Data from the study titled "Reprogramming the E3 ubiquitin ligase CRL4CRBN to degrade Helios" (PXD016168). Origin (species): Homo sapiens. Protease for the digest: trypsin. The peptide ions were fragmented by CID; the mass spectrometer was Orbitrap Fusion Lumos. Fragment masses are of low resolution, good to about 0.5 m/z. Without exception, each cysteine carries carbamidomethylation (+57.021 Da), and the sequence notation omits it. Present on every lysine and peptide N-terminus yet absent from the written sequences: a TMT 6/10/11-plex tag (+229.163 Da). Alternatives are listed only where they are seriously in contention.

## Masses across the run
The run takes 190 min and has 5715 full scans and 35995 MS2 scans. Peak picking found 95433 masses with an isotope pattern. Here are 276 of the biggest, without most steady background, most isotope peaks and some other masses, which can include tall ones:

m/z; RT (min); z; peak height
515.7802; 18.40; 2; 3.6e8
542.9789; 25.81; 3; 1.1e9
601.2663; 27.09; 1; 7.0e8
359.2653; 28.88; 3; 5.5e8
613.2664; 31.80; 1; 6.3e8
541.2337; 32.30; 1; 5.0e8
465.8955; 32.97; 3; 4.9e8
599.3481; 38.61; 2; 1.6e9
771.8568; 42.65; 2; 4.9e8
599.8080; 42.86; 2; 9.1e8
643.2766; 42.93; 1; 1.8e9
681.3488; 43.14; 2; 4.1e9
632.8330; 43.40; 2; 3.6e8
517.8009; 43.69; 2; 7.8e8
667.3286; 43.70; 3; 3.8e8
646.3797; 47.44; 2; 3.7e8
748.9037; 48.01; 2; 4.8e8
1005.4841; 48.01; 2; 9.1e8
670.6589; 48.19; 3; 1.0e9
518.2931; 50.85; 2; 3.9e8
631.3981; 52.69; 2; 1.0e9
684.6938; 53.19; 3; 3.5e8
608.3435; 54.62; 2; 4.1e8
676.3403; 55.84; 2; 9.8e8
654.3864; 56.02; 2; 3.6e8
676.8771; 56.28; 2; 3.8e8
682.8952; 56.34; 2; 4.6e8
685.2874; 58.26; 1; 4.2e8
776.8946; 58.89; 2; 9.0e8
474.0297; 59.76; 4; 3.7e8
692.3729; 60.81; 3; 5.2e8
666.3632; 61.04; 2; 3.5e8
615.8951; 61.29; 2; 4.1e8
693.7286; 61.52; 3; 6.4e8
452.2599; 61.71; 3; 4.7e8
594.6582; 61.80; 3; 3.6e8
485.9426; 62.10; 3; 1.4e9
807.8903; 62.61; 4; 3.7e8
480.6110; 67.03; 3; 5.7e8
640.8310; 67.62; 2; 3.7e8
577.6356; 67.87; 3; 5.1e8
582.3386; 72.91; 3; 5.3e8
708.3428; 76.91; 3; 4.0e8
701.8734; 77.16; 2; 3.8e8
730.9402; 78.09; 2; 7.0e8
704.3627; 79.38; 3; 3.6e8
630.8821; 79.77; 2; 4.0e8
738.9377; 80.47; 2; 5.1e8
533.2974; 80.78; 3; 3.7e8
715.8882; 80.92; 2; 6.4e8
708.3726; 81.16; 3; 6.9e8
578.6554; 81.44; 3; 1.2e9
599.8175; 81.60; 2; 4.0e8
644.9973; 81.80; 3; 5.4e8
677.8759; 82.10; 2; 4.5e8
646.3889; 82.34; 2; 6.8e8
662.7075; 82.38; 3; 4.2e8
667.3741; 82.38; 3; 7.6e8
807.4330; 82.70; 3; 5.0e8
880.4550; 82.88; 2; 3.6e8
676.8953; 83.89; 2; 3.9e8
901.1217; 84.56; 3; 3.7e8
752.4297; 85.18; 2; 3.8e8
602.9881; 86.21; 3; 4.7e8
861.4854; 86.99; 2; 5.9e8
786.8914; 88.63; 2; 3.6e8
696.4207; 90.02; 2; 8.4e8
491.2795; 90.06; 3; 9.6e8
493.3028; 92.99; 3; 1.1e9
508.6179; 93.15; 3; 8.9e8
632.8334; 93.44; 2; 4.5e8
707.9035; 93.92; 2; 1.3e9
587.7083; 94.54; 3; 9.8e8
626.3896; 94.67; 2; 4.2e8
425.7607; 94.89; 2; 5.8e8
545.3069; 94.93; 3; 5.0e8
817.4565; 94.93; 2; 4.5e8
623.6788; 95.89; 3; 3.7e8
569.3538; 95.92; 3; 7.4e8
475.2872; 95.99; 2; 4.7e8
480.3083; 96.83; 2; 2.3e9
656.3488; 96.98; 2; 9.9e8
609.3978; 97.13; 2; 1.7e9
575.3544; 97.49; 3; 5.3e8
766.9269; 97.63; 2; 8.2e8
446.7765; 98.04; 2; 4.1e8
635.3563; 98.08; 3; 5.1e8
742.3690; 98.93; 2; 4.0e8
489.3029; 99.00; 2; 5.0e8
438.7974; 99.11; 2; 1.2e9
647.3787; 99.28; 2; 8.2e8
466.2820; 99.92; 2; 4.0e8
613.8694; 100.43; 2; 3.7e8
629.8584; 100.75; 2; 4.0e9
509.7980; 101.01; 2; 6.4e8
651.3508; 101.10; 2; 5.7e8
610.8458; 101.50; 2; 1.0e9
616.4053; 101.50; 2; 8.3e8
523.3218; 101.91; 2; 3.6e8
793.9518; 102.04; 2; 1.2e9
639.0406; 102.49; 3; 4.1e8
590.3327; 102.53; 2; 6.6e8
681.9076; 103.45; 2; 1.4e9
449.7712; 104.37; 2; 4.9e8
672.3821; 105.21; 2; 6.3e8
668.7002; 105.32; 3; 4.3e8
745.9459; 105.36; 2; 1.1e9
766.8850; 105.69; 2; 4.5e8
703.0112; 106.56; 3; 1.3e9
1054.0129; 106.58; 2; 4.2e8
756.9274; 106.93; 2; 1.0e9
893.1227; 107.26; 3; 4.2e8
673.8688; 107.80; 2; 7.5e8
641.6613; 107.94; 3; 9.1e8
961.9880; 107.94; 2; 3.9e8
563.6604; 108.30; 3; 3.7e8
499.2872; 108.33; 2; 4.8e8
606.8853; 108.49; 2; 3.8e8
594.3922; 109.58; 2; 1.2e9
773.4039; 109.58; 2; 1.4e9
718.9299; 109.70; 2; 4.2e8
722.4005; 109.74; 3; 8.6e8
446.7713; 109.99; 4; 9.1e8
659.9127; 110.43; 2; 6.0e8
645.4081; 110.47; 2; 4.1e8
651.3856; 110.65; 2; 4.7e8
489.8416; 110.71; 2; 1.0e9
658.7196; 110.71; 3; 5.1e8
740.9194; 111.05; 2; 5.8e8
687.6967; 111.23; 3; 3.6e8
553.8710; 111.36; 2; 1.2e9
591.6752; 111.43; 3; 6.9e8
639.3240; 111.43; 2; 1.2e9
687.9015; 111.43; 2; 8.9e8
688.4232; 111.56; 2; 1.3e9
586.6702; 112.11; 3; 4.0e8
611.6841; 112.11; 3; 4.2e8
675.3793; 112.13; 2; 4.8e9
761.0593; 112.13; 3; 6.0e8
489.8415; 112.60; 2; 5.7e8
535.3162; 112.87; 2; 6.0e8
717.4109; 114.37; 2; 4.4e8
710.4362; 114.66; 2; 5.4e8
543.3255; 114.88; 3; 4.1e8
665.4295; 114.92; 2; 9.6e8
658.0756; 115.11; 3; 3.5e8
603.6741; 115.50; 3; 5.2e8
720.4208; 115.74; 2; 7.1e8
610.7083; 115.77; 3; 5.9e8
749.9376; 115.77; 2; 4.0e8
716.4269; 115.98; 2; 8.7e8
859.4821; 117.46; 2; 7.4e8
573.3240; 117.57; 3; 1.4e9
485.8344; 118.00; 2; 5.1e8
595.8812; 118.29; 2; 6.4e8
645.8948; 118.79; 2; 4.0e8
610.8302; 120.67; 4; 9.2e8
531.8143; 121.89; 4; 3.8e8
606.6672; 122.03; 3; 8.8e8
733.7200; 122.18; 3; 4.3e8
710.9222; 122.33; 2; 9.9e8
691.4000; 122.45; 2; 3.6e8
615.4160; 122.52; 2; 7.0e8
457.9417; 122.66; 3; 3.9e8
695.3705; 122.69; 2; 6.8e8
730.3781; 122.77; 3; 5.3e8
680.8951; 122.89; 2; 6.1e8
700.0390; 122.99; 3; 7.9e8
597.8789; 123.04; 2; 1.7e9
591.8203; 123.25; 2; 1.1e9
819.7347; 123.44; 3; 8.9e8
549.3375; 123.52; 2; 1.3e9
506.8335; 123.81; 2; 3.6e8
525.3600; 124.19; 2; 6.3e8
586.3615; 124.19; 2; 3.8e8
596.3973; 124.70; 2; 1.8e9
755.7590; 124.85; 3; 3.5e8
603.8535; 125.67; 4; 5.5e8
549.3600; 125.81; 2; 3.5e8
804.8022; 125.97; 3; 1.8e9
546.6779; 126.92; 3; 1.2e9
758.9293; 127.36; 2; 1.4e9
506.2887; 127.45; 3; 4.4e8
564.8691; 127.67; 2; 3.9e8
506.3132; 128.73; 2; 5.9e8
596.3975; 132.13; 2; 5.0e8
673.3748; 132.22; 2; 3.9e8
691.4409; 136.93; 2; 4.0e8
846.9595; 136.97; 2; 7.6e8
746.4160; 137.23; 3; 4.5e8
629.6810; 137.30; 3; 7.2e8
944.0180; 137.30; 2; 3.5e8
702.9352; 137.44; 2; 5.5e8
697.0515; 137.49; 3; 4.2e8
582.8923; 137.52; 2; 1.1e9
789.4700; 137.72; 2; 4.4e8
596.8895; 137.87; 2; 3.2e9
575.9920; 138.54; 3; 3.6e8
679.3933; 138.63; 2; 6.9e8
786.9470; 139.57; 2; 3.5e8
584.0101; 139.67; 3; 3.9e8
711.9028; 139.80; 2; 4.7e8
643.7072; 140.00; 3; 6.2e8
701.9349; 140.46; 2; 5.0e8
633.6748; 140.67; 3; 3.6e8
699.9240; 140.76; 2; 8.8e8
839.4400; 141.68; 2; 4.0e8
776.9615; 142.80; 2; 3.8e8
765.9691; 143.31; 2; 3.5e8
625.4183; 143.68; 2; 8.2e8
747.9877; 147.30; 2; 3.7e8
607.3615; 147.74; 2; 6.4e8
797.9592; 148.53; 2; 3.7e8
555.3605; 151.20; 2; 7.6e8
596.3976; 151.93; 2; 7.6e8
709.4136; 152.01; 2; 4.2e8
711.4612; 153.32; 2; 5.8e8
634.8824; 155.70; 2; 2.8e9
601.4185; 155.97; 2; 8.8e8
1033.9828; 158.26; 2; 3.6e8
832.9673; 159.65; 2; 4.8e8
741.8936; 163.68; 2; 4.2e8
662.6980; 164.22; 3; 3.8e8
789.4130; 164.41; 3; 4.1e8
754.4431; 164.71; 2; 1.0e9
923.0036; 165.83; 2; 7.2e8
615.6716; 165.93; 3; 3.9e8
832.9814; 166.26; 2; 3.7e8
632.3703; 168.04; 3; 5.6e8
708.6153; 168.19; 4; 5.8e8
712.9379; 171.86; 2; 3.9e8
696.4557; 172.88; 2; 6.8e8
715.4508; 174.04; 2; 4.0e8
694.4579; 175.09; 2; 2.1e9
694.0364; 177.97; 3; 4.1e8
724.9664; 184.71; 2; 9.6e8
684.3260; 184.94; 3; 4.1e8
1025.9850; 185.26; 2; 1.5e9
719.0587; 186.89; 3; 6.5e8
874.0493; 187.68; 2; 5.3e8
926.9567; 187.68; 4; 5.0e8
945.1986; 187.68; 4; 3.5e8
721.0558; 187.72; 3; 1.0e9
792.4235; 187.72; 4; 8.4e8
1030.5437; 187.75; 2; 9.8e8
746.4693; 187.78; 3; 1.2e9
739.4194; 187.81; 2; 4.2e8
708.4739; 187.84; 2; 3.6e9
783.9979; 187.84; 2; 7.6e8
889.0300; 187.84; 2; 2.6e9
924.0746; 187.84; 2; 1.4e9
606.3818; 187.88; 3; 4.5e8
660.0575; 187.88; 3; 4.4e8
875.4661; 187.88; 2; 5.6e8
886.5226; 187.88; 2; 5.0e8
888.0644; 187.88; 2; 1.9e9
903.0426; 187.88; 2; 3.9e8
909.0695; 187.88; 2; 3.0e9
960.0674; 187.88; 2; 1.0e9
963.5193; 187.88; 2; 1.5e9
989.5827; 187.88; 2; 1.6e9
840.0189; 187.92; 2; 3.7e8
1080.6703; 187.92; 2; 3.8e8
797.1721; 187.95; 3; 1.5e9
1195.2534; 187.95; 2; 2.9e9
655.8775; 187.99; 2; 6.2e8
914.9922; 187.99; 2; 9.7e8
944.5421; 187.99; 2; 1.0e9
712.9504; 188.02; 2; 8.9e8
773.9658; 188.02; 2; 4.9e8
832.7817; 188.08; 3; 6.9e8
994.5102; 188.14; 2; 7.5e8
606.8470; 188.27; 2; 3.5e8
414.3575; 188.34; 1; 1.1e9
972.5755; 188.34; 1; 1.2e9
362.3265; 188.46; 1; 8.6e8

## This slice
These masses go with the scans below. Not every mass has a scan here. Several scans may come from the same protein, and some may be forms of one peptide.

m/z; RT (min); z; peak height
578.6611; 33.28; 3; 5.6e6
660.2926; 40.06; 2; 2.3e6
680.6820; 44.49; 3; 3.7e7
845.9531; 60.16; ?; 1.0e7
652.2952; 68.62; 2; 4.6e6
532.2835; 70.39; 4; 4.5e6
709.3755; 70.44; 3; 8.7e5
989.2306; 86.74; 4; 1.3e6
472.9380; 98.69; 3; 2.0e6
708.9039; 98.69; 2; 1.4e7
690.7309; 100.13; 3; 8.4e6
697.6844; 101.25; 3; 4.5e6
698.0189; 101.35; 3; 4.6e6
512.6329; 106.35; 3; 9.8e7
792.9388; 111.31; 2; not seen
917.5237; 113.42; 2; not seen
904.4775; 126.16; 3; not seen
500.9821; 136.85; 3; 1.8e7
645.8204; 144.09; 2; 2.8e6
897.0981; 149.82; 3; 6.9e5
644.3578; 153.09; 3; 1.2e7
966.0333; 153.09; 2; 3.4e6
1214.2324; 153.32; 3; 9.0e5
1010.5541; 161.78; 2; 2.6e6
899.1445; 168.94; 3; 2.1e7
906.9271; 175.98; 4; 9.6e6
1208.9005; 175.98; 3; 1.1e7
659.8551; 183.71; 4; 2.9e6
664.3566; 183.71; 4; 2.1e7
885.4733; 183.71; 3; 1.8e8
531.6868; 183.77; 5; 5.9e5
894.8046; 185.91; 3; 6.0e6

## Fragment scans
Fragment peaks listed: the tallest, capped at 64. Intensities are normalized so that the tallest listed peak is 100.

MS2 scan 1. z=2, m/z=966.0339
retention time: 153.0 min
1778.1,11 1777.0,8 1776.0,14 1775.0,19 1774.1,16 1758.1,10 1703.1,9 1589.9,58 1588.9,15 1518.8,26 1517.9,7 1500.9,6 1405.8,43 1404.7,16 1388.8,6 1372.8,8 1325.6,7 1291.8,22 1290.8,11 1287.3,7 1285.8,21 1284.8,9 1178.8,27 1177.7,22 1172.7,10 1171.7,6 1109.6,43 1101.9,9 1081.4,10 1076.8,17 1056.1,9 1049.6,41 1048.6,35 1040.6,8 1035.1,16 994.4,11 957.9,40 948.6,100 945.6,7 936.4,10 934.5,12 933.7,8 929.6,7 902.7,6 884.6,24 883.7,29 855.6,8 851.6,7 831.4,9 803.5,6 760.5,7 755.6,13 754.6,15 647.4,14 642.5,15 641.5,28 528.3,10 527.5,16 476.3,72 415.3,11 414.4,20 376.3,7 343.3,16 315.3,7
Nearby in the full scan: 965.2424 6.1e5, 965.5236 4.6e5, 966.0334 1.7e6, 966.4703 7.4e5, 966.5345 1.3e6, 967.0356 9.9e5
Assignment: IALNLEGCALSQGSLR (prob. 99%)
Protein: Opioid growth factor receptor (OGFR, Q9NZT2)
Peak assignments: 315.3 a1, 343.3 b1, 414.4 b2, 527.5 b3, 641.5 b4, 642.5 b4 13C, 647.4 y6, 754.6 b5, 760.5 y7, 855.6 a6, 883.7 b6, 1048.6 y10, 1171.7 b9, 1177.7 y11, 1284.8 b10, 1290.8 y12, 1404.7 y13, 1500.9 y14-17, 1517.9 y14, 1588.9 y15

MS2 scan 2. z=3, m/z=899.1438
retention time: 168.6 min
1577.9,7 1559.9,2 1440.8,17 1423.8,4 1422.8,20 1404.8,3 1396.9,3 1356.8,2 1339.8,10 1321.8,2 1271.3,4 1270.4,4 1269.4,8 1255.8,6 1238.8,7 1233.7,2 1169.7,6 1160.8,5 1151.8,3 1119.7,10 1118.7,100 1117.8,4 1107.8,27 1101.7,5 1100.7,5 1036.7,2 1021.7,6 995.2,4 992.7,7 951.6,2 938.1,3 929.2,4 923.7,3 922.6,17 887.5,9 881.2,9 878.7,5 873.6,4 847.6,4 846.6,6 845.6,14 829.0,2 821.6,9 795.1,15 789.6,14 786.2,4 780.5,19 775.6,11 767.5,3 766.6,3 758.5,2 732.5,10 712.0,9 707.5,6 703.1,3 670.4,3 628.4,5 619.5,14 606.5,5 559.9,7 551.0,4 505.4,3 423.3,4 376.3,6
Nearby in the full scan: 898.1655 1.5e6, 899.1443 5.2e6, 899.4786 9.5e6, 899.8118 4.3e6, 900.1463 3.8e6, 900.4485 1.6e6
Assignment: QNFLLFDMTTHPVTNTTEK (prob. 99%)
Protein: Golgi phosphoprotein 3-like (GOLPH3L, Q9H4A5)
Peak assignments: 376.3 y1, 505.4 y2, 559.9 y8^2+, 606.5 y3, 619.5 b3, 628.4 y9^2+, 707.5 y4, 712.0 b10-18^2+, 732.5 b4, 780.5 b11-18^2+ or y18^3+, 789.6 b11^2+, 795.1 y12^2+, 821.6 y5, 829.0 b12-18^2+, 845.6 b5, 846.6 b5 13C, 887.5 b13^2+, 922.6 y6, 923.7 y6 13C, 929.2 b14-18^2+, 938.1 b14^2+, 992.7 b6, 995.2 b15^2+, 1021.7 y7, 1036.7 b16-18^2+, 1100.7 y8-18, 1101.7 y8-17, 1107.8 b7, 1118.7 y8, 1119.7 y8 13C, 1169.7 y18^2+, 1238.8 b8, 1255.8 y9, 1321.8 b9-18, 1339.8 b9, 1356.8 y10, 1422.8 b10-18, 1440.8 b10, 1559.9 b11-18, 1577.9 b11

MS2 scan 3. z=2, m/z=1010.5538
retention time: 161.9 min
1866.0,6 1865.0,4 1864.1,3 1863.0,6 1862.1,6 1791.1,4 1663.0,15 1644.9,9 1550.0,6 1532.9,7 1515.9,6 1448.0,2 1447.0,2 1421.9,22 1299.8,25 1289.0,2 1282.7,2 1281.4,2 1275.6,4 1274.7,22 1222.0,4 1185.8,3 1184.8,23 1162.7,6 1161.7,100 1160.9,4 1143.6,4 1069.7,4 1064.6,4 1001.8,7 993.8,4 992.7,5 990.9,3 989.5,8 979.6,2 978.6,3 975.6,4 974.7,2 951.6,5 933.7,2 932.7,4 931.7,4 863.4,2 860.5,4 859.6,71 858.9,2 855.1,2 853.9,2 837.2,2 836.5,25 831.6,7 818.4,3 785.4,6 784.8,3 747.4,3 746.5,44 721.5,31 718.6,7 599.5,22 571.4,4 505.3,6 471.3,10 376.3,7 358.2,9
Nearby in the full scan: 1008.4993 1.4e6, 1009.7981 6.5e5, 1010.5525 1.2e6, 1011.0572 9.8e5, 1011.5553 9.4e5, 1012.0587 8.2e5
Assignment: QLQFLPLDDSEEK (prob. 99%)
Protein: M-phase phosphoprotein 9 (MPHOSPH9, Q99550)
Peak assignments: 358.2 b1, 376.3 y1, 471.3 b2, 505.3 y2, 571.4 a3, 599.5 b3, 718.6 a4, 721.5 y4, 746.5 b4, 747.4 b4 13C, 818.4 y5-18, 831.6 a5, 836.5 y5, 859.6 b5, 860.5 b5 13C, 951.6 y6, 1001.8 prec-18^2+, 1064.6 y7, 1069.7 b7, 1143.6 y8-18, 1161.7 y8, 1162.7 y8 13C, 1184.8 b8, 1185.8 b8 13C, 1274.7 y9, 1275.6 y9 13C, 1282.7 b9-17, 1299.8 b9, 1421.9 y10, 1515.9 b11, 1532.9 y11-17, 1550.0 y11, 1644.9 b12, 1663.0 y12

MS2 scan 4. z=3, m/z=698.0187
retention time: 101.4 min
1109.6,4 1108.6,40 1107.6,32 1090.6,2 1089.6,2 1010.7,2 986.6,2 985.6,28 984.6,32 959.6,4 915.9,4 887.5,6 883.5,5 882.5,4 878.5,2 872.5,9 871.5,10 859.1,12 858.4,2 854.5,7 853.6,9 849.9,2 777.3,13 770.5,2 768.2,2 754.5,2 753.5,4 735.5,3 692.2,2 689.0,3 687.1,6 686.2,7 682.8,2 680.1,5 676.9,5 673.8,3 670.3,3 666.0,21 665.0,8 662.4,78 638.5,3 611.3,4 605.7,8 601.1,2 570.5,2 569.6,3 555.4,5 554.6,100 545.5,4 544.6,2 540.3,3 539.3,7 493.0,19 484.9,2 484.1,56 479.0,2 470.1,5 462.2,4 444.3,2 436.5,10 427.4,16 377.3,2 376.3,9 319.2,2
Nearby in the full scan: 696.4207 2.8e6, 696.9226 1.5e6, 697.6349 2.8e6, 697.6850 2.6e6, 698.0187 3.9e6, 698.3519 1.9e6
Assignment: MTPPGGTLPGAEDVYGGSR selected as M+1 (prob. 99%)
Protein: POU domain, class 3, transcription factor 2 (POU3F2, P20265)
Peak assignments: 319.2 y3, 376.3 y4, 377.3 y4 13C, 436.5 b7^2+, 444.3 b2-18, 462.2 b2, 493.0 b8^2+, 539.3 y5, 540.3 y5 13C, 554.6 y11^2+, 735.5 y7-18, 753.5 y7, 754.5 y7 13C, 770.5 b6, 777.3 b14^2+, 853.6 b7-18, 871.5 b7, 882.5 y8, 984.6 b8, 1010.7 y10, 1107.6 y11

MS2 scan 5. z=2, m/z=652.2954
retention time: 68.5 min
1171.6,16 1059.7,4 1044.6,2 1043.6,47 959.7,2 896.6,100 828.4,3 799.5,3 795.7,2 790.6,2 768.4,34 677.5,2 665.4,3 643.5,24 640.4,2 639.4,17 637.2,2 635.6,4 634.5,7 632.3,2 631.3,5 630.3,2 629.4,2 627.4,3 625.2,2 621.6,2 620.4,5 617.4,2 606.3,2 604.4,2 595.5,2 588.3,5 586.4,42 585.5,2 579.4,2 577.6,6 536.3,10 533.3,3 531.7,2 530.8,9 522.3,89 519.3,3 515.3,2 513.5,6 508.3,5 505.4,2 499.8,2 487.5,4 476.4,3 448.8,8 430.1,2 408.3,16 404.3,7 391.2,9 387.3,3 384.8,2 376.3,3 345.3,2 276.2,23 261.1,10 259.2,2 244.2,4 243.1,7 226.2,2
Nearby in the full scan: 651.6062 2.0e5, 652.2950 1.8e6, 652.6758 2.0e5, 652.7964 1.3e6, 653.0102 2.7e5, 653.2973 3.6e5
Assignment: DMYEQFQN (prob. 99%)
Protein: Signal recognition particle subunit SRP54 (SRP54, P61011)
Peak assignments: 243.1 y2-18, 261.1 y2, 345.3 b1, 391.2 y3-17, 408.3 y3, 476.4 b2, 519.3 y4-17, 536.3 y4, 639.4 b3, 640.4 b3 13C, 643.5 prec-18^2+, 665.4 y5, 768.4 b4, 828.4 y6, 896.6 b5, 1043.6 b6, 1044.6 b6 13C, 1171.6 b7

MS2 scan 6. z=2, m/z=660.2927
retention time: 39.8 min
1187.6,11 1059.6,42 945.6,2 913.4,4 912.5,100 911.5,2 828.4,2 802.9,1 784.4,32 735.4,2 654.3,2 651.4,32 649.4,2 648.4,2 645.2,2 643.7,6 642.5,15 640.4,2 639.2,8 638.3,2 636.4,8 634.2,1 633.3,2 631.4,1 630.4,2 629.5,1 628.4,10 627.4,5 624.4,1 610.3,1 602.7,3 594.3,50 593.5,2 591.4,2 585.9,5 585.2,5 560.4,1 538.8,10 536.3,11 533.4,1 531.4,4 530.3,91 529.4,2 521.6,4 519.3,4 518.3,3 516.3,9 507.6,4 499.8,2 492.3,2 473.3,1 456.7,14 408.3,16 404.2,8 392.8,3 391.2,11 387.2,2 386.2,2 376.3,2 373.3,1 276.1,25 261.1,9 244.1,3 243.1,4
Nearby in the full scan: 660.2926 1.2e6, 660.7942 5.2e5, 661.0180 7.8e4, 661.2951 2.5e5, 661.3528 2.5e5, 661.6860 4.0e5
Compared with scan 5, this peptide measures about 15.99 Da heavier. The peaks in common include scan 5's y2, y3 and y4. Moved by the same mass: that scan's b2 to 492.3, b4 to 784.4, b5 to 912.5, b6 to 1059.6, b7 to 1187.6.
Assignment: DM(ox)YEQFQN (prob. 99%)
Protein: Signal recognition particle subunit SRP54 (SRP54, P61011)
Peak assignments: 243.1 y2-18, 261.1 y2, 391.2 y3-17, 408.3 y3, 492.3 b2, 518.3 y4-18, 519.3 y4-17, 536.3 y4, 627.4 a3, 638.3 b3-17, 651.4 prec-18^2+, 784.4 b4, 912.5 b5, 913.4 b5 13C, 1059.6 b6, 1187.6 b7

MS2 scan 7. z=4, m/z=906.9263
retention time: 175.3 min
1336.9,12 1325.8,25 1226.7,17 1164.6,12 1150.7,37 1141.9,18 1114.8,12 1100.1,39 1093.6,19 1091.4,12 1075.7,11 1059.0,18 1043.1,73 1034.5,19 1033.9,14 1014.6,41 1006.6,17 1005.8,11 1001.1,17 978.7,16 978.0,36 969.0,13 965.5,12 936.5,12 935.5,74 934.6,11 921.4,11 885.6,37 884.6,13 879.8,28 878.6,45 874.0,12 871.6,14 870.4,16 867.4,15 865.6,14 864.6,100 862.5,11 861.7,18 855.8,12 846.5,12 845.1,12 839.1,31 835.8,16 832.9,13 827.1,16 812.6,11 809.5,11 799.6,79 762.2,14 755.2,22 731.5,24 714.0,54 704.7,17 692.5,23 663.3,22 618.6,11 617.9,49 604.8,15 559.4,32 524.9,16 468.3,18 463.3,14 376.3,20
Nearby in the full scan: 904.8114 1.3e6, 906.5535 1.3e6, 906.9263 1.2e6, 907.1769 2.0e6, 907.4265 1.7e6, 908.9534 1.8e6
Assignment: GSDELFSTCVTNGPFIMSSNSASAAN(deam)GNDSK (prob. 95%)
Protein: Polypyrimidine tract-binding protein 1 (PTBP1, P26599)
Peak assignments: 376.3 y1, 463.3 y2, 468.3 y7^2+, 692.5 y4, 714.0 b11^2+, 731.5 b5, 799.6 b13^2+, 827.1 y15-18^2+, 846.5 y6-18, 864.6 y6, 865.6 y6 13C, 878.6 b6, 935.5 y7, 936.5 y7 13C, 965.5 b7, 978.0 b16^2+, 1006.6 y8, 1014.6 y18^2+, 1043.1 y19^2+, 1093.6 y9, 1100.1 y20^2+, 1150.7 y21^2+, 1164.6 y10, 1226.7 b9, 1325.8 b10, 1336.9 b24-18^2+

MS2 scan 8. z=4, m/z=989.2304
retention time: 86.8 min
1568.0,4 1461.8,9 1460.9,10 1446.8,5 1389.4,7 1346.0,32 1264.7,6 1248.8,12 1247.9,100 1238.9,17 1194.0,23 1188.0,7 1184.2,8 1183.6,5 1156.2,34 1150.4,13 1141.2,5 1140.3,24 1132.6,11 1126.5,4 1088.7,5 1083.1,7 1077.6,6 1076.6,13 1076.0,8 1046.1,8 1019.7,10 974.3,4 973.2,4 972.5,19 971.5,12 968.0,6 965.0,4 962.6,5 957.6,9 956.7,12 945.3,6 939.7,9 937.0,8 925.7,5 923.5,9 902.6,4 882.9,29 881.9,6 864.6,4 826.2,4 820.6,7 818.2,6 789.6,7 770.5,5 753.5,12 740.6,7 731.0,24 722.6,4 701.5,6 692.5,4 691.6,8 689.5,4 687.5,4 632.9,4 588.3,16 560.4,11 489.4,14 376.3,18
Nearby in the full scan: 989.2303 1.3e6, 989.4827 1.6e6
Assignment: PNEGIPHSSQTQEQDCLQSQPVSNNEEMAIK (prob. 99%)
Protein: DNA excision repair protein ERCC-6 (ERCC6, Q03468)
Peak assignments: 376.3 y1, 489.4 y2, 560.4 y3, 632.9 y9^2+, 689.5 b11^2+, 691.6 y4, 692.5 y4 13C, 731.0 y11^2+, 740.6 b5, 753.5 b12^2+, 902.6 y14^2+, 939.7 b15^2+, 1019.7 b16^2+, 1076.0 b17^2+, 1140.3 b18^2+, 1183.6 b19^2+, 1247.9 b20^2+, 1264.7 y9, 1346.0 b22^2+, 1389.4 b23^2+, 1460.9 y11, 1461.8 y11 13C, 1568.0 b26^2+

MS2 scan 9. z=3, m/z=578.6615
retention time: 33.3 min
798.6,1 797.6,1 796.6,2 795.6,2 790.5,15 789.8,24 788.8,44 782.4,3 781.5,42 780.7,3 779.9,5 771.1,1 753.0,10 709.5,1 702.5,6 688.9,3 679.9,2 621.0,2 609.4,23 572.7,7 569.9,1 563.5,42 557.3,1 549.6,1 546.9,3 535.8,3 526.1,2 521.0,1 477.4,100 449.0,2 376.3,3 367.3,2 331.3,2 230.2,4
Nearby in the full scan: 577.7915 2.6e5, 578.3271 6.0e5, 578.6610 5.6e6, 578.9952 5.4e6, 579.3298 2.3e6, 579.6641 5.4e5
Assignment: TYDGDGYKK (prob. 99%)
Protein: Diphosphoinositol polyphosphate phosphohydrolase 1 (NUDT3, O95989)
Peak assignments: 376.3 y1, 477.4 y4^2+, 526.1 y5-18^2+, 563.5 y6^2+, 609.4 b3, 679.9 b8^2+, 702.5 y8^2+, 781.5 b5, 782.4 b5 13C

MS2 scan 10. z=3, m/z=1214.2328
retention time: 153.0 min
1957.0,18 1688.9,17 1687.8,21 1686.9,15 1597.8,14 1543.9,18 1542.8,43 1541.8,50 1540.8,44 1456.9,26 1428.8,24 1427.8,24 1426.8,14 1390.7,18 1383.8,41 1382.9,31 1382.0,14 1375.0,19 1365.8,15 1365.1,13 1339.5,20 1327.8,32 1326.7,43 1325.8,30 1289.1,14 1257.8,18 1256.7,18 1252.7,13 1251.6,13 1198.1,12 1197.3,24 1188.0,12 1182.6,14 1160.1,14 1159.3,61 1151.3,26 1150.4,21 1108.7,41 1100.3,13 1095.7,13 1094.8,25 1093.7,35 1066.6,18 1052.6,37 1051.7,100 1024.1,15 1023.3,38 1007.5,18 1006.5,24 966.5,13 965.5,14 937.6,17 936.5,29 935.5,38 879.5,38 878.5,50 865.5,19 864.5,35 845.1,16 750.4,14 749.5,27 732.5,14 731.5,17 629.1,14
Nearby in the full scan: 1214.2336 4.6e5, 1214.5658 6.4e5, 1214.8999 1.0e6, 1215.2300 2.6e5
Against scan 7, this peptide measures about 16.00 Da heavier. Shared peaks include scan 7's b5, b6, b7, b10, y6, y7, y8 and y9.
Assignment: GSDELFSTCVTNGPFIM(ox)SSNSASAAN(deam)GNDSK (prob. 75%); GSDELFSTCVTNGPFIM(ox)SSNSASAANGN(deam)DSK (prob. 20%)
Protein: Polypyrimidine tract-binding protein 1 (PTBP1, P26599)
Peak assignments, assuming the first: 731.5 b5, 749.5 y5, 750.4 y5 13C, 864.5 y6, 865.5 y6 13C, 878.5 b6, 935.5 y7, 965.5 b7, 1006.5 y8, 1007.5 y8 13C, 1051.7 b17^2+, 1066.6 b8, 1093.7 y9, 1094.8 y9 13C, 1251.6 y11, 1325.8 b10, 1365.8 y12, 1426.8 b11, 1540.8 b12, 1541.8 b12 13C, 1597.8 b13, 1686.9 y15

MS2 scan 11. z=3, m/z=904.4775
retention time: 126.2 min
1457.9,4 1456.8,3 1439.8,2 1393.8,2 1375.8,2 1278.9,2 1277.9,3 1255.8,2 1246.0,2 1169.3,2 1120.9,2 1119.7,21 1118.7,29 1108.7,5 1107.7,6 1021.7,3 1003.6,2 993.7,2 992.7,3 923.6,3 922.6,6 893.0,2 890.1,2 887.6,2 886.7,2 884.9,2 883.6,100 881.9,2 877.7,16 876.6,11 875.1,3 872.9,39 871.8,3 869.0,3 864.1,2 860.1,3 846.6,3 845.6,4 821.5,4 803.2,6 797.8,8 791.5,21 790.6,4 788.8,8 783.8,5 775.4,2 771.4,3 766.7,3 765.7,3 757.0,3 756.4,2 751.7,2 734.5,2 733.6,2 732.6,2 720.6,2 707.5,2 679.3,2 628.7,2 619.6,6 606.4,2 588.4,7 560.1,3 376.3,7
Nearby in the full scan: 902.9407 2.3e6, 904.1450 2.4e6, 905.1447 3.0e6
Relative to scan 2, the neutral mass is about 16.00 Da heavier. Shared peaks include that scan's y1, y3, y4, y5, y6, y7, y8 and y9. Moved by the same mass, divided by the ion's charge: scan 2's b10 to 1456.8, y12^2+ to 803.2.
Assignment: QNFLLFDM(ox)TTHPVTNTTEK (prob. 99%)
Protein: Golgi phosphoprotein 3-like (GOLPH3L, Q9H4A5)
Peak assignments: 376.3 y1, 588.4 y3-18, 606.4 y3, 707.5 y4, 732.6 b4, 803.2 y12^2+, 821.5 y5, 845.6 b5, 922.6 y6, 923.6 y6 13C, 992.7 b6, 1021.7 y7, 1107.7 b7, 1108.7 b7 13C, 1118.7 y8, 1119.7 y8 13C, 1255.8 y9, 1456.8 b10, 1457.9 y11

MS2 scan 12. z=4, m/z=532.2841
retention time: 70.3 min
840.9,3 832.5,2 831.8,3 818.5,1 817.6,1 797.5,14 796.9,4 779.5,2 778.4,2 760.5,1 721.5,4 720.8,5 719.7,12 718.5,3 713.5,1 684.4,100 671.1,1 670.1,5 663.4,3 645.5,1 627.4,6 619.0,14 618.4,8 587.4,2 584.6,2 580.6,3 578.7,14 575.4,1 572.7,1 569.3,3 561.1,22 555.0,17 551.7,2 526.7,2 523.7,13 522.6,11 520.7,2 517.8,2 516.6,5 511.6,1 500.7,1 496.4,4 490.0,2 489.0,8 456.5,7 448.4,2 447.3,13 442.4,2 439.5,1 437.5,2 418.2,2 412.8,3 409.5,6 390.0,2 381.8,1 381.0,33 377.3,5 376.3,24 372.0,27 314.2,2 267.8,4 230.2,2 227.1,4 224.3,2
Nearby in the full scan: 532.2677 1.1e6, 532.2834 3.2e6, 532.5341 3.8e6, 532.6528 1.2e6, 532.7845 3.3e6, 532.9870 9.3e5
Assignment: ELFQHVHDMPESAK (prob. 98%)
Protein: Rho GTPase-activating protein 19 (ARHGAP19, Q14CB8)
Peak assignments: 376.3 y1, 377.3 y1 13C, 381.0 y5^2+, 447.3 y2, 448.4 y2 13C, 489.0 b10^3+, 561.1 b7^2+, 618.4 b8^2+, 663.4 y4, 796.9 b11^2+

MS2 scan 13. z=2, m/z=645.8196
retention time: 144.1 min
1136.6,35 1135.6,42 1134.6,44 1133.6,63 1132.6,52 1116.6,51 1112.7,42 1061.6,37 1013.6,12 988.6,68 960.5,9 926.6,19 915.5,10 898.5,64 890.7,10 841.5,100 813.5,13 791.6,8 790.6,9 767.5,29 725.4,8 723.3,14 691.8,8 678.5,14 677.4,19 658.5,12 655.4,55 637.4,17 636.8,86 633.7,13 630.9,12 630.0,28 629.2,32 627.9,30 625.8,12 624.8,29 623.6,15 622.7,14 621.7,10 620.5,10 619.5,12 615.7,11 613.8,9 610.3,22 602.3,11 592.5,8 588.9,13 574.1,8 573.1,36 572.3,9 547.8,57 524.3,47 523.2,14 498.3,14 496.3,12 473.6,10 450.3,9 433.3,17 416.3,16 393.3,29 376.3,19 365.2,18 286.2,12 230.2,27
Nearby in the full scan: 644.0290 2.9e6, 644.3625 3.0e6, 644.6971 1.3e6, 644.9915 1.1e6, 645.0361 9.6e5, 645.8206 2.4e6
Assignment: YMMWFQR (prob. 99%)
Protein: CCR4-NOT transcription complex subunit 3 (CNOT3, O75175)
Peak assignments: 286.2 y2-17, 365.2 a1, 393.3 b1, 433.3 y3-17, 450.3 y3, 496.3 a2, 524.3 b2, 636.8 prec-18^2+, 655.4 b3, 767.5 y5, 813.5 a4, 841.5 b4, 898.5 y6, 960.5 a5, 988.6 b5, 1116.6 b6

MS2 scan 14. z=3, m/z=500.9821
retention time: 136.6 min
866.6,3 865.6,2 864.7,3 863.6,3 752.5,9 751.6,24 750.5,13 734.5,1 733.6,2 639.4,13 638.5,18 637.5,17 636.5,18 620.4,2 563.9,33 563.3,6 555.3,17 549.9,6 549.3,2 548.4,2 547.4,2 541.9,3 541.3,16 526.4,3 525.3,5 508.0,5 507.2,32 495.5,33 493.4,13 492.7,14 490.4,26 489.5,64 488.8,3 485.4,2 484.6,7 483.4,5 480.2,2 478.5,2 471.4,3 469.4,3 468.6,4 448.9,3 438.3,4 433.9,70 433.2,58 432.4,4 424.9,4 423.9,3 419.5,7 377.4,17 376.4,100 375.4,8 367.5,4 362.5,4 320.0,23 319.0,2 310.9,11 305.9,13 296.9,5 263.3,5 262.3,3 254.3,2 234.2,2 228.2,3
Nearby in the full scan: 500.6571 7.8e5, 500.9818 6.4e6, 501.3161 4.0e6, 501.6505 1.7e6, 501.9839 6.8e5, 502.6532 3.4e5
Assignment: AHSILNFLK (prob. 99%)
Protein: Glutamate-rich protein 1 (ERICH1, Q86X53)
Peak assignments: 310.9 b4-18^2+, 320.0 b4^2+, 376.4 y1 or b5^2+, 432.4 y5^2+, 433.2 b6^2+, 438.3 b2, 489.5 y2, 490.4 y2 13C, 507.2 b7^2+, 525.3 b3, 636.5 y3, 638.5 b4, 750.5 y4, 751.6 b5, 752.5 b5 13C, 863.6 y5, 865.6 b6

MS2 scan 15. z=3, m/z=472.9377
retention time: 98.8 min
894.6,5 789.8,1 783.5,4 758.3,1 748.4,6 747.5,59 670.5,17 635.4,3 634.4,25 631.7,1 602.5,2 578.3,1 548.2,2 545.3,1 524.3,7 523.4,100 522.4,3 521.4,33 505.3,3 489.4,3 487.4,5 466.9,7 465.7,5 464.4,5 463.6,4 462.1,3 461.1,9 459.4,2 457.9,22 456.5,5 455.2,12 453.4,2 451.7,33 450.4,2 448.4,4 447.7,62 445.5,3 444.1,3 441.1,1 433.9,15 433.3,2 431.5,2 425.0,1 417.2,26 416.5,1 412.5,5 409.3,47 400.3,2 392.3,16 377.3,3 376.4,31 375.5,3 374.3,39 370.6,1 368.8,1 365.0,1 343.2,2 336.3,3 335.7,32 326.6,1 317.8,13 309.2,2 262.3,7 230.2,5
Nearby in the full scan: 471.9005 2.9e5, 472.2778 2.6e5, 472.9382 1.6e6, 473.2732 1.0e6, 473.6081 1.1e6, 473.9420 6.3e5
Assignment: ASVM(ox)LFM(ox)K (prob. 99%)
Protein: Glutaredoxin-3 (GLRX3, O76003)
Peak assignments: 262.3 y2^2+, 317.8 b4^2+, 335.7 y3^2+, 374.3 b5^2+, 376.4 y1, 377.3 y1 13C, 392.3 y4^2+, 447.7 b6^2+, 459.4 a3, 487.4 b3, 521.4 b7^2+, 523.4 y2, 524.3 y2 13C, 634.4 b4, 635.4 b4 13C, 670.5 y3, 747.5 b5, 748.4 b5 13C, 783.5 y4, 894.6 b6

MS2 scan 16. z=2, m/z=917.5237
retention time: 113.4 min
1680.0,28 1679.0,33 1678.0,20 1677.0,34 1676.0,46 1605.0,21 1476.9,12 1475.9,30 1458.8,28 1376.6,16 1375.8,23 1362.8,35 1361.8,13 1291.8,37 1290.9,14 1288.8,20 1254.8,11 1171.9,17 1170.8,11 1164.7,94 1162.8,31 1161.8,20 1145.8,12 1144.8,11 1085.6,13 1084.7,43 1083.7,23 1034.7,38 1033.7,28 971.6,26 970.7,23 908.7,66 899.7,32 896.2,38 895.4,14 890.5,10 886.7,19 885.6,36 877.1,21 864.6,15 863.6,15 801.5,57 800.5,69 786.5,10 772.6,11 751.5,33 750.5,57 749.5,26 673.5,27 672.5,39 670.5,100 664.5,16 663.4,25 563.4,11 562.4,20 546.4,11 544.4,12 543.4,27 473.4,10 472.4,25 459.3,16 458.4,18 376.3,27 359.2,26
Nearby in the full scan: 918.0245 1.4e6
Assignment: unknown

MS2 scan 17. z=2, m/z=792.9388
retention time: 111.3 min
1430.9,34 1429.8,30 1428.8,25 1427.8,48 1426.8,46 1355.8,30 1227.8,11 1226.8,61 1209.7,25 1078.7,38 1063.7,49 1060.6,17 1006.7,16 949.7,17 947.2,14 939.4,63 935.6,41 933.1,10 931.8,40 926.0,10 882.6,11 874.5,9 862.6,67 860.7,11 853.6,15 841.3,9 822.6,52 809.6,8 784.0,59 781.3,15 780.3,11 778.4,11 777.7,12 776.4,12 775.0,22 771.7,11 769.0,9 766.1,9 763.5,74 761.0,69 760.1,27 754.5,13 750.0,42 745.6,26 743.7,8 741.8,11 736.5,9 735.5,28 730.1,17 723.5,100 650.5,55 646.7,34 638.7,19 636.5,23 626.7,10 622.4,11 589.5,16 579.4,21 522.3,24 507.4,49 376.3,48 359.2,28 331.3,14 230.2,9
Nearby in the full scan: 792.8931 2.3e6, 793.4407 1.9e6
Assignment: EYGALVSEMK (prob. 99%)
Protein: BEN domain-containing protein 5 (BEND5, Q7L4P6)
Peak assignments: 331.3 a1, 359.2 b1, 376.3 y1, 507.4 y2, 522.3 b2, 579.4 b3, 622.4 a4, 636.5 y3, 650.5 b4, 723.5 y4, 735.5 a5, 745.6 b5-18, 763.5 b5, 784.0 prec-18^2+, 822.6 y5, 862.6 b6, 935.6 y6, 949.7 b7, 1006.7 y7, 1060.6 b8-18, 1063.7 y8, 1078.7 b8, 1209.7 b9, 1226.8 y9, 1227.8 y9 13C

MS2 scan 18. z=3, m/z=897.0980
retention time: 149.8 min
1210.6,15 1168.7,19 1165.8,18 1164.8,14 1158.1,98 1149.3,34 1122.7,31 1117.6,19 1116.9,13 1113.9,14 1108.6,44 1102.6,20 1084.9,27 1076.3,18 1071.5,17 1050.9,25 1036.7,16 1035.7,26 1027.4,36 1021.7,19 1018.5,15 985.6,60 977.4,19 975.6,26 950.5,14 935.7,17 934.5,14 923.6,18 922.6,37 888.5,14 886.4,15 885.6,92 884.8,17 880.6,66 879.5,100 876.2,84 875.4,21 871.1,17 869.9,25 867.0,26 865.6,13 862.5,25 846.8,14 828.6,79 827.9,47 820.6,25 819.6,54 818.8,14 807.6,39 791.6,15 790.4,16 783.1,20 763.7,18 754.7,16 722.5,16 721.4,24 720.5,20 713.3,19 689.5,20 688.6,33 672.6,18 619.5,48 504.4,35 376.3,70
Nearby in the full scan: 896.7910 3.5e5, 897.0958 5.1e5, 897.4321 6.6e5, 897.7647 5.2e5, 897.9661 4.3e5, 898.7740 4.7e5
Assignment: LMTIMDSM(ox)NDQELDSTDGAK (prob. 85%); LMTIM(ox)DSMNDQELDSTDGAK (prob. 10%)
Protein: Signal recognition particle subunit SRP54 (SRP54, P61011)
Peak assignments, assuming the first: 376.3 y1, 504.4 y3, 619.5 y4, 688.6 b4, 720.5 y5, 754.7 b11-18^2+, 763.7 b11^2+, 807.6 y6, 819.6 b5, 820.6 b5 13C, 827.9 b12^2+, 884.8 b13^2+, 922.6 y7, 923.6 y7 13C, 934.5 b6, 985.6 b15^2+, 1021.7 b7, 1035.7 y8, 1036.7 y8 13C, 1108.6 y18^2+, 1164.8 y9, 1168.7 b8

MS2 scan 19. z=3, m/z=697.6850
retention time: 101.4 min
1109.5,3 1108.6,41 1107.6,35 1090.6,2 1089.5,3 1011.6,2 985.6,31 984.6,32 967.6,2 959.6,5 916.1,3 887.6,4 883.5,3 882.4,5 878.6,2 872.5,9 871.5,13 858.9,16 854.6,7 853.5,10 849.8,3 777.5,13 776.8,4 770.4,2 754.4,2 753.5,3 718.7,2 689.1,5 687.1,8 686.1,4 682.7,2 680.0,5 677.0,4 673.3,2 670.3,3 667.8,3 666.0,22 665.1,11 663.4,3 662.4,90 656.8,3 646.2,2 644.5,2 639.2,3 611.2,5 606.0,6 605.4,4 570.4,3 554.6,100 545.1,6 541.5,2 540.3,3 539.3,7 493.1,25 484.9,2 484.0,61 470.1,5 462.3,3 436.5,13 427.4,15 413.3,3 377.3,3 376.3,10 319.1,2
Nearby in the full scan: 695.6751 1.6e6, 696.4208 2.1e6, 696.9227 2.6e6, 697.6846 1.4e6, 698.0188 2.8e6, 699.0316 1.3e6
Assignment: MTPPGGTLPGAEDVYGGSR (prob. 99%)
Protein: POU domain, class 3, transcription factor 2 (POU3F2, P20265)
Peak assignments: 376.3 y4, 436.5 b7^2+, 462.3 b2, 493.1 b8^2+, 539.3 y5, 540.3 y5 13C, 554.6 y11^2+, 605.4 b11^2+, 753.5 y7, 853.5 b7-18, 871.5 b7, 872.5 b7 13C, 882.4 y8, 883.5 y8 13C, 984.6 b8, 1107.6 y11

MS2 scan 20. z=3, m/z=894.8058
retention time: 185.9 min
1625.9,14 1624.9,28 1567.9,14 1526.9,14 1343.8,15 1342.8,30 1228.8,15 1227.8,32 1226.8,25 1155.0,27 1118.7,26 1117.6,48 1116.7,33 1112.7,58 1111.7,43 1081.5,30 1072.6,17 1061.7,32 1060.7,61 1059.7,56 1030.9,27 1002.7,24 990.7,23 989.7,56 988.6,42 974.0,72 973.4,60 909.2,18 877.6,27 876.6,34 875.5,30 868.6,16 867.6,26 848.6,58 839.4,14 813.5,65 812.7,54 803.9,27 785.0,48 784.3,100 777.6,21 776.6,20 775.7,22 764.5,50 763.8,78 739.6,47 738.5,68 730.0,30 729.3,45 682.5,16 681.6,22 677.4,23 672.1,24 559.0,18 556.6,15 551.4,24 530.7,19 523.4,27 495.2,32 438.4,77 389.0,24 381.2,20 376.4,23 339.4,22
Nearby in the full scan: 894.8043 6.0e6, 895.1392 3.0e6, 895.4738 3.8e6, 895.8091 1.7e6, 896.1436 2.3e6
Assignment: YFHVVIAGPQDS(fo)PFEGGTFK (prob. 90%)
Protein: Ubiquitin-conjugating enzyme E2 N (UBE2N, P61088)
Peak assignments: 339.4 b3^2+, 376.4 y1, 389.0 b4^2+, 438.4 b5^2+, 523.4 y2, 556.6 y8^2+, 559.0 b8^2+, 677.4 b3, 681.6 y4, 729.3 b11^2+, 738.5 y5, 764.5 y19^3+, 777.6 b12-18^2+, 784.3 y12^2+, 812.7 y13^2+, 867.6 y6, 868.6 y6 13C, 875.5 b5, 973.4 b15^2+, 988.6 b6, 1059.7 b7, 1111.7 y8, 1116.7 b8, 1226.8 y9

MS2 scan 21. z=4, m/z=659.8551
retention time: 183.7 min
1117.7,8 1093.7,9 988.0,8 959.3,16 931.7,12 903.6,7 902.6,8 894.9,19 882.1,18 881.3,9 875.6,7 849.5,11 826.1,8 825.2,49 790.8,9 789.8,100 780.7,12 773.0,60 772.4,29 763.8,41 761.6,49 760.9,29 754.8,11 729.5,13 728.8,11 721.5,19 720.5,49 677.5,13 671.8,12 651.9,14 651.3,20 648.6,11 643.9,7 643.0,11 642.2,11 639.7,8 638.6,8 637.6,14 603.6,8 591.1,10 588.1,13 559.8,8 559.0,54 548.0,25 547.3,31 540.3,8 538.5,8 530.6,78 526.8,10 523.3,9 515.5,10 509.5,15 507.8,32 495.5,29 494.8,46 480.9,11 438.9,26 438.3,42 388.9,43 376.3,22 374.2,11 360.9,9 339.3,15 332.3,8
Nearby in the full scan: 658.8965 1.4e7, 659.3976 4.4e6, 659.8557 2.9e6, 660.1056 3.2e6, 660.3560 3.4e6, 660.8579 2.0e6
Against scan 20, this peptide measures about 46.00 Da lighter. Shared peaks include scan 20's b3^2+, b4^2+, b5, b5^2+, b8^2+, b11^2+, y1 and y2. Moved by the same mass, divided by the ion's charge: that scan's y12^2+ to 760.9, y13^2+ to 789.8.
Assignment: YFHVVIAGPQDSPFEGGT(-h2o)FK (prob. 85%); another sequence or form (prob. 15%)
Protein: Ubiquitin-conjugating enzyme E2 N (UBE2N, P61088)
Peak assignments: 332.3 y4^2+, 339.3 b3^2+, 360.9 y5^2+, 376.3 y1, 388.9 b4^2+, 438.3 b5^2+, 494.8 b6^2+, 523.3 y2, 530.6 b7^2+, 540.3 b2, 547.3 y8^2+, 559.0 b8^2+, 648.6 y10^2+, 677.5 b3, 720.5 y5, 721.5 y5 13C, 728.8 b11^2+, 760.9 y12^2+, 772.4 b12^2+, 789.8 y13^2+, 825.2 y14^2+, 849.5 y6, 875.6 b5, 881.3 y15^2+, 959.3 b15^2+, 1093.7 y8

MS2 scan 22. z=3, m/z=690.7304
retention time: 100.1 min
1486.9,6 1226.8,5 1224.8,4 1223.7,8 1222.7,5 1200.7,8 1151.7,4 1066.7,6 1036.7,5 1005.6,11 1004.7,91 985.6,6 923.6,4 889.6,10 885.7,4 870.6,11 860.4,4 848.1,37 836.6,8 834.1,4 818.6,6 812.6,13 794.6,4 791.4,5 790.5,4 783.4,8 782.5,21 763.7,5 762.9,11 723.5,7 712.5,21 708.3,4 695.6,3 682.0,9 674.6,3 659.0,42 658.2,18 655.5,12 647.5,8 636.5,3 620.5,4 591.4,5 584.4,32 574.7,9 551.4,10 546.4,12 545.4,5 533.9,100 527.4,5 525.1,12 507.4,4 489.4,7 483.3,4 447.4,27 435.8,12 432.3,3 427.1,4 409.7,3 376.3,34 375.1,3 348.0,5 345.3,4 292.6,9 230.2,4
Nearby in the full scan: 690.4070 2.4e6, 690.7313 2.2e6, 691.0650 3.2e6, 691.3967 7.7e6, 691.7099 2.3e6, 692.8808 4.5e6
Assignment: ALLQYADPVSAQHAK (prob. 99%)
Protein: Polypyrimidine tract-binding protein 1 (PTBP1, P26599)
Peak assignments: 376.3 y1, 435.8 y6^2+, 447.4 y2, 525.1 y8-18^2+, 527.4 b3, 533.9 y8^2+, 551.4 b8^2+, 584.4 y3, 591.4 y9^2+, 655.5 b4, 712.5 y4, 790.5 a5, 812.6 b13^2+, 818.6 b5, 848.1 b14^2+, 870.6 y6, 885.7 y14^2+, 889.6 b6, 1004.7 b7, 1005.6 b7 13C, 1066.7 y8, 1200.7 b9, 1486.9 b12

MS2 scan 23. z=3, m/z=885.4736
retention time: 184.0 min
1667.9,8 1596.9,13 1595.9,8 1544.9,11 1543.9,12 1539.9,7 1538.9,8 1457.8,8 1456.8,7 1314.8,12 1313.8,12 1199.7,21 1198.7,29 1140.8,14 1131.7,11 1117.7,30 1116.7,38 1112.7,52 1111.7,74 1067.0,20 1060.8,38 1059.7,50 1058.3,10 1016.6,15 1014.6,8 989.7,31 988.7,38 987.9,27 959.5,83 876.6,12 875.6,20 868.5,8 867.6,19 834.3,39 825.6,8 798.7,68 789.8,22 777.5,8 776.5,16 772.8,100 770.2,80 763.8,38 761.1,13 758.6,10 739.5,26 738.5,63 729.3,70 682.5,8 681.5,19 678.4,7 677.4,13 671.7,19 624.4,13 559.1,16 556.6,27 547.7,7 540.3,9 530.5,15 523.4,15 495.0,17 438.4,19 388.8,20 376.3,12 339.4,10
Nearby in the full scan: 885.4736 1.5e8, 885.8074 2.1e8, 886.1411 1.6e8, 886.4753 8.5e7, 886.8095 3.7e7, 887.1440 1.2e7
Against scan 21, the neutral mass is about 18.01 Da heavier. Shared peaks include scan 21's b6^2+, b7^2+, b8^2+, b11^2+, b12^2+, b15^2+, y1 and y2. Shifted by that mass, divided by the ion's charge: scan 21's y5 to 738.5, y6 to 867.6, y8 to 1111.7, y8^2+ to 556.6, y12^2+ to 770.2.
Assignment: YFHVVIAGPQDSPFEGGTFK (prob. 99%)
Protein: Ubiquitin-conjugating enzyme E2 N (UBE2N, P61088)
Peak assignments: 339.4 b3^2+, 376.3 y1, 388.8 b4^2+, 438.4 b5^2+, 495.0 b6^2+, 523.4 y2, 530.5 b7^2+, 540.3 b2, 556.6 y8^2+, 559.1 b8^2+, 624.4 y3, 671.7 b10^2+, 677.4 b3, 678.4 b3 13C, 681.5 y4, 682.5 y4 13C, 729.3 b11^2+, 738.5 y5, 739.5 y5 13C, 758.6 b4-18, 761.1 y12-18^2+, 770.2 y12^2+, 772.8 b12^2+, 776.5 b4, 777.5 b4 13C, 798.7 y13^2+, 834.3 y14^2+, 867.6 y6, 868.5 y6 13C, 875.6 b5, 876.6 b5 13C, 959.5 b15^2+, 987.9 b16^2+, 988.7 b6, 1014.6 y7, 1058.3 y18^2+, 1059.7 b7, 1060.8 b7 13C, 1067.0 b18^2+, 1111.7 y8, 1112.7 y8 13C, 1116.7 b8, 1117.7 b8 13C, 1198.7 y9, 1199.7 y9 13C, 1313.8 y10, 1314.8 y10 13C, 1456.8 b11, 1457.8 b11 13C, 1538.9 y12, 1539.9 y12 13C, 1543.9 b12, 1544.9 b12 13C, 1595.9 y13

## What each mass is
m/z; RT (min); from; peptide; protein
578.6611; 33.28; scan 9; TYDGDGYKK; NUDT3
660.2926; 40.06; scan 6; DM(ox)YEQFQN; SRP54
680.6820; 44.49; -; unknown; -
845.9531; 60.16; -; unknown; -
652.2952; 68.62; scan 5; DMYEQFQN; SRP54
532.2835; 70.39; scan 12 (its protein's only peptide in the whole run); ELFQHVHDMPESAK; ARHGAP19 (rests on one peptide)
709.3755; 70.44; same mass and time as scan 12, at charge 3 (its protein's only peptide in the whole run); ELFQHVHDMPESAK; ARHGAP19 (rests on one peptide)
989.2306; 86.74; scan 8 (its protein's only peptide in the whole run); PNEGIPHSSQTQEQDCLQSQPVSNNEEMAIK; ERCC6 (rests on one peptide)
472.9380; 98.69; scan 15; ASVM(ox)LFM(ox)K; GLRX3
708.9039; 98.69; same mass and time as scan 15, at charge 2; ASVM(ox)LFM(ox)K; GLRX3
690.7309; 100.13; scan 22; ALLQYADPVSAQHAK; PTBP1
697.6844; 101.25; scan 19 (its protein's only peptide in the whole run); MTPPGGTLPGAEDVYGGSR; POU3F2 (rests on one peptide)
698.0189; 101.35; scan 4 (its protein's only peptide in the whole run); MTPPGGTLPGAEDVYGGSR selected as M+1; POU3F2 (rests on one peptide)
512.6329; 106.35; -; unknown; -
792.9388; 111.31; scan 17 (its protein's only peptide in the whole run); EYGALVSEMK; BEND5 (rests on one peptide)
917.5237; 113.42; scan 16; unknown; -
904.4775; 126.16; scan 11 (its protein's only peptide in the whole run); QNFLLFDM(ox)TTHPVTNTTEK; GOLPH3L (rests on one peptide)
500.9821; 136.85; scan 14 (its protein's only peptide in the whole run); AHSILNFLK; ERICH1 (rests on one peptide)
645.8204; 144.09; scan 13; YMMWFQR; CNOT3
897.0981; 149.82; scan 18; LMTIMDSM(ox)NDQELDSTDGAK (site uncertain); SRP54
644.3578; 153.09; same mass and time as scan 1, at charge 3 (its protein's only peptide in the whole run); IALNLEGCALSQGSLR; OGFR (rests on one peptide)
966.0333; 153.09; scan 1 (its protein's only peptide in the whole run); IALNLEGCALSQGSLR; OGFR (rests on one peptide)
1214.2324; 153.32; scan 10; GSDELFSTCVTNGPFIM(ox)SSNSASAAN(deam)GNDSK (site uncertain); PTBP1
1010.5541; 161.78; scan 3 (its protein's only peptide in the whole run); QLQFLPLDDSEEK; MPHOSPH9 (rests on one peptide)
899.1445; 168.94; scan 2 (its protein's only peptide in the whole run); QNFLLFDMTTHPVTNTTEK; GOLPH3L (rests on one peptide)
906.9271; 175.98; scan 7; GSDELFSTCVTNGPFIMSSNSASAAN(deam)GNDSK; PTBP1
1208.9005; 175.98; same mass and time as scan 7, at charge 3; GSDELFSTCVTNGPFIMSSNSASAAN(deam)GNDSK; PTBP1
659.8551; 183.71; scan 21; YFHVVIAGPQDSPFEGGT(-h2o)FK; UBE2N
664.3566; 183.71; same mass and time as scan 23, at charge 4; YFHVVIAGPQDSPFEGGTFK; UBE2N
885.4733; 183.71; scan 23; YFHVVIAGPQDSPFEGGTFK; UBE2N
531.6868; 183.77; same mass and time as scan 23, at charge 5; YFHVVIAGPQDSPFEGGTFK; UBE2N
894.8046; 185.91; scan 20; YFHVVIAGPQDS(fo)PFEGGTFK; UBE2N

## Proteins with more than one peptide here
- Scans 5, 6 and 18: 2 peptides of Signal recognition particle subunit SRP54 (SRP54, P61011). These scans cover residues 331-338 and 375-394 of its 504 residues.
- Scans 7, 10 and 22: 2 peptides of Polypyrimidine tract-binding protein 1 (PTBP1, P26599). These scans cover residues 15-45 and 224-238 of its 557 residues.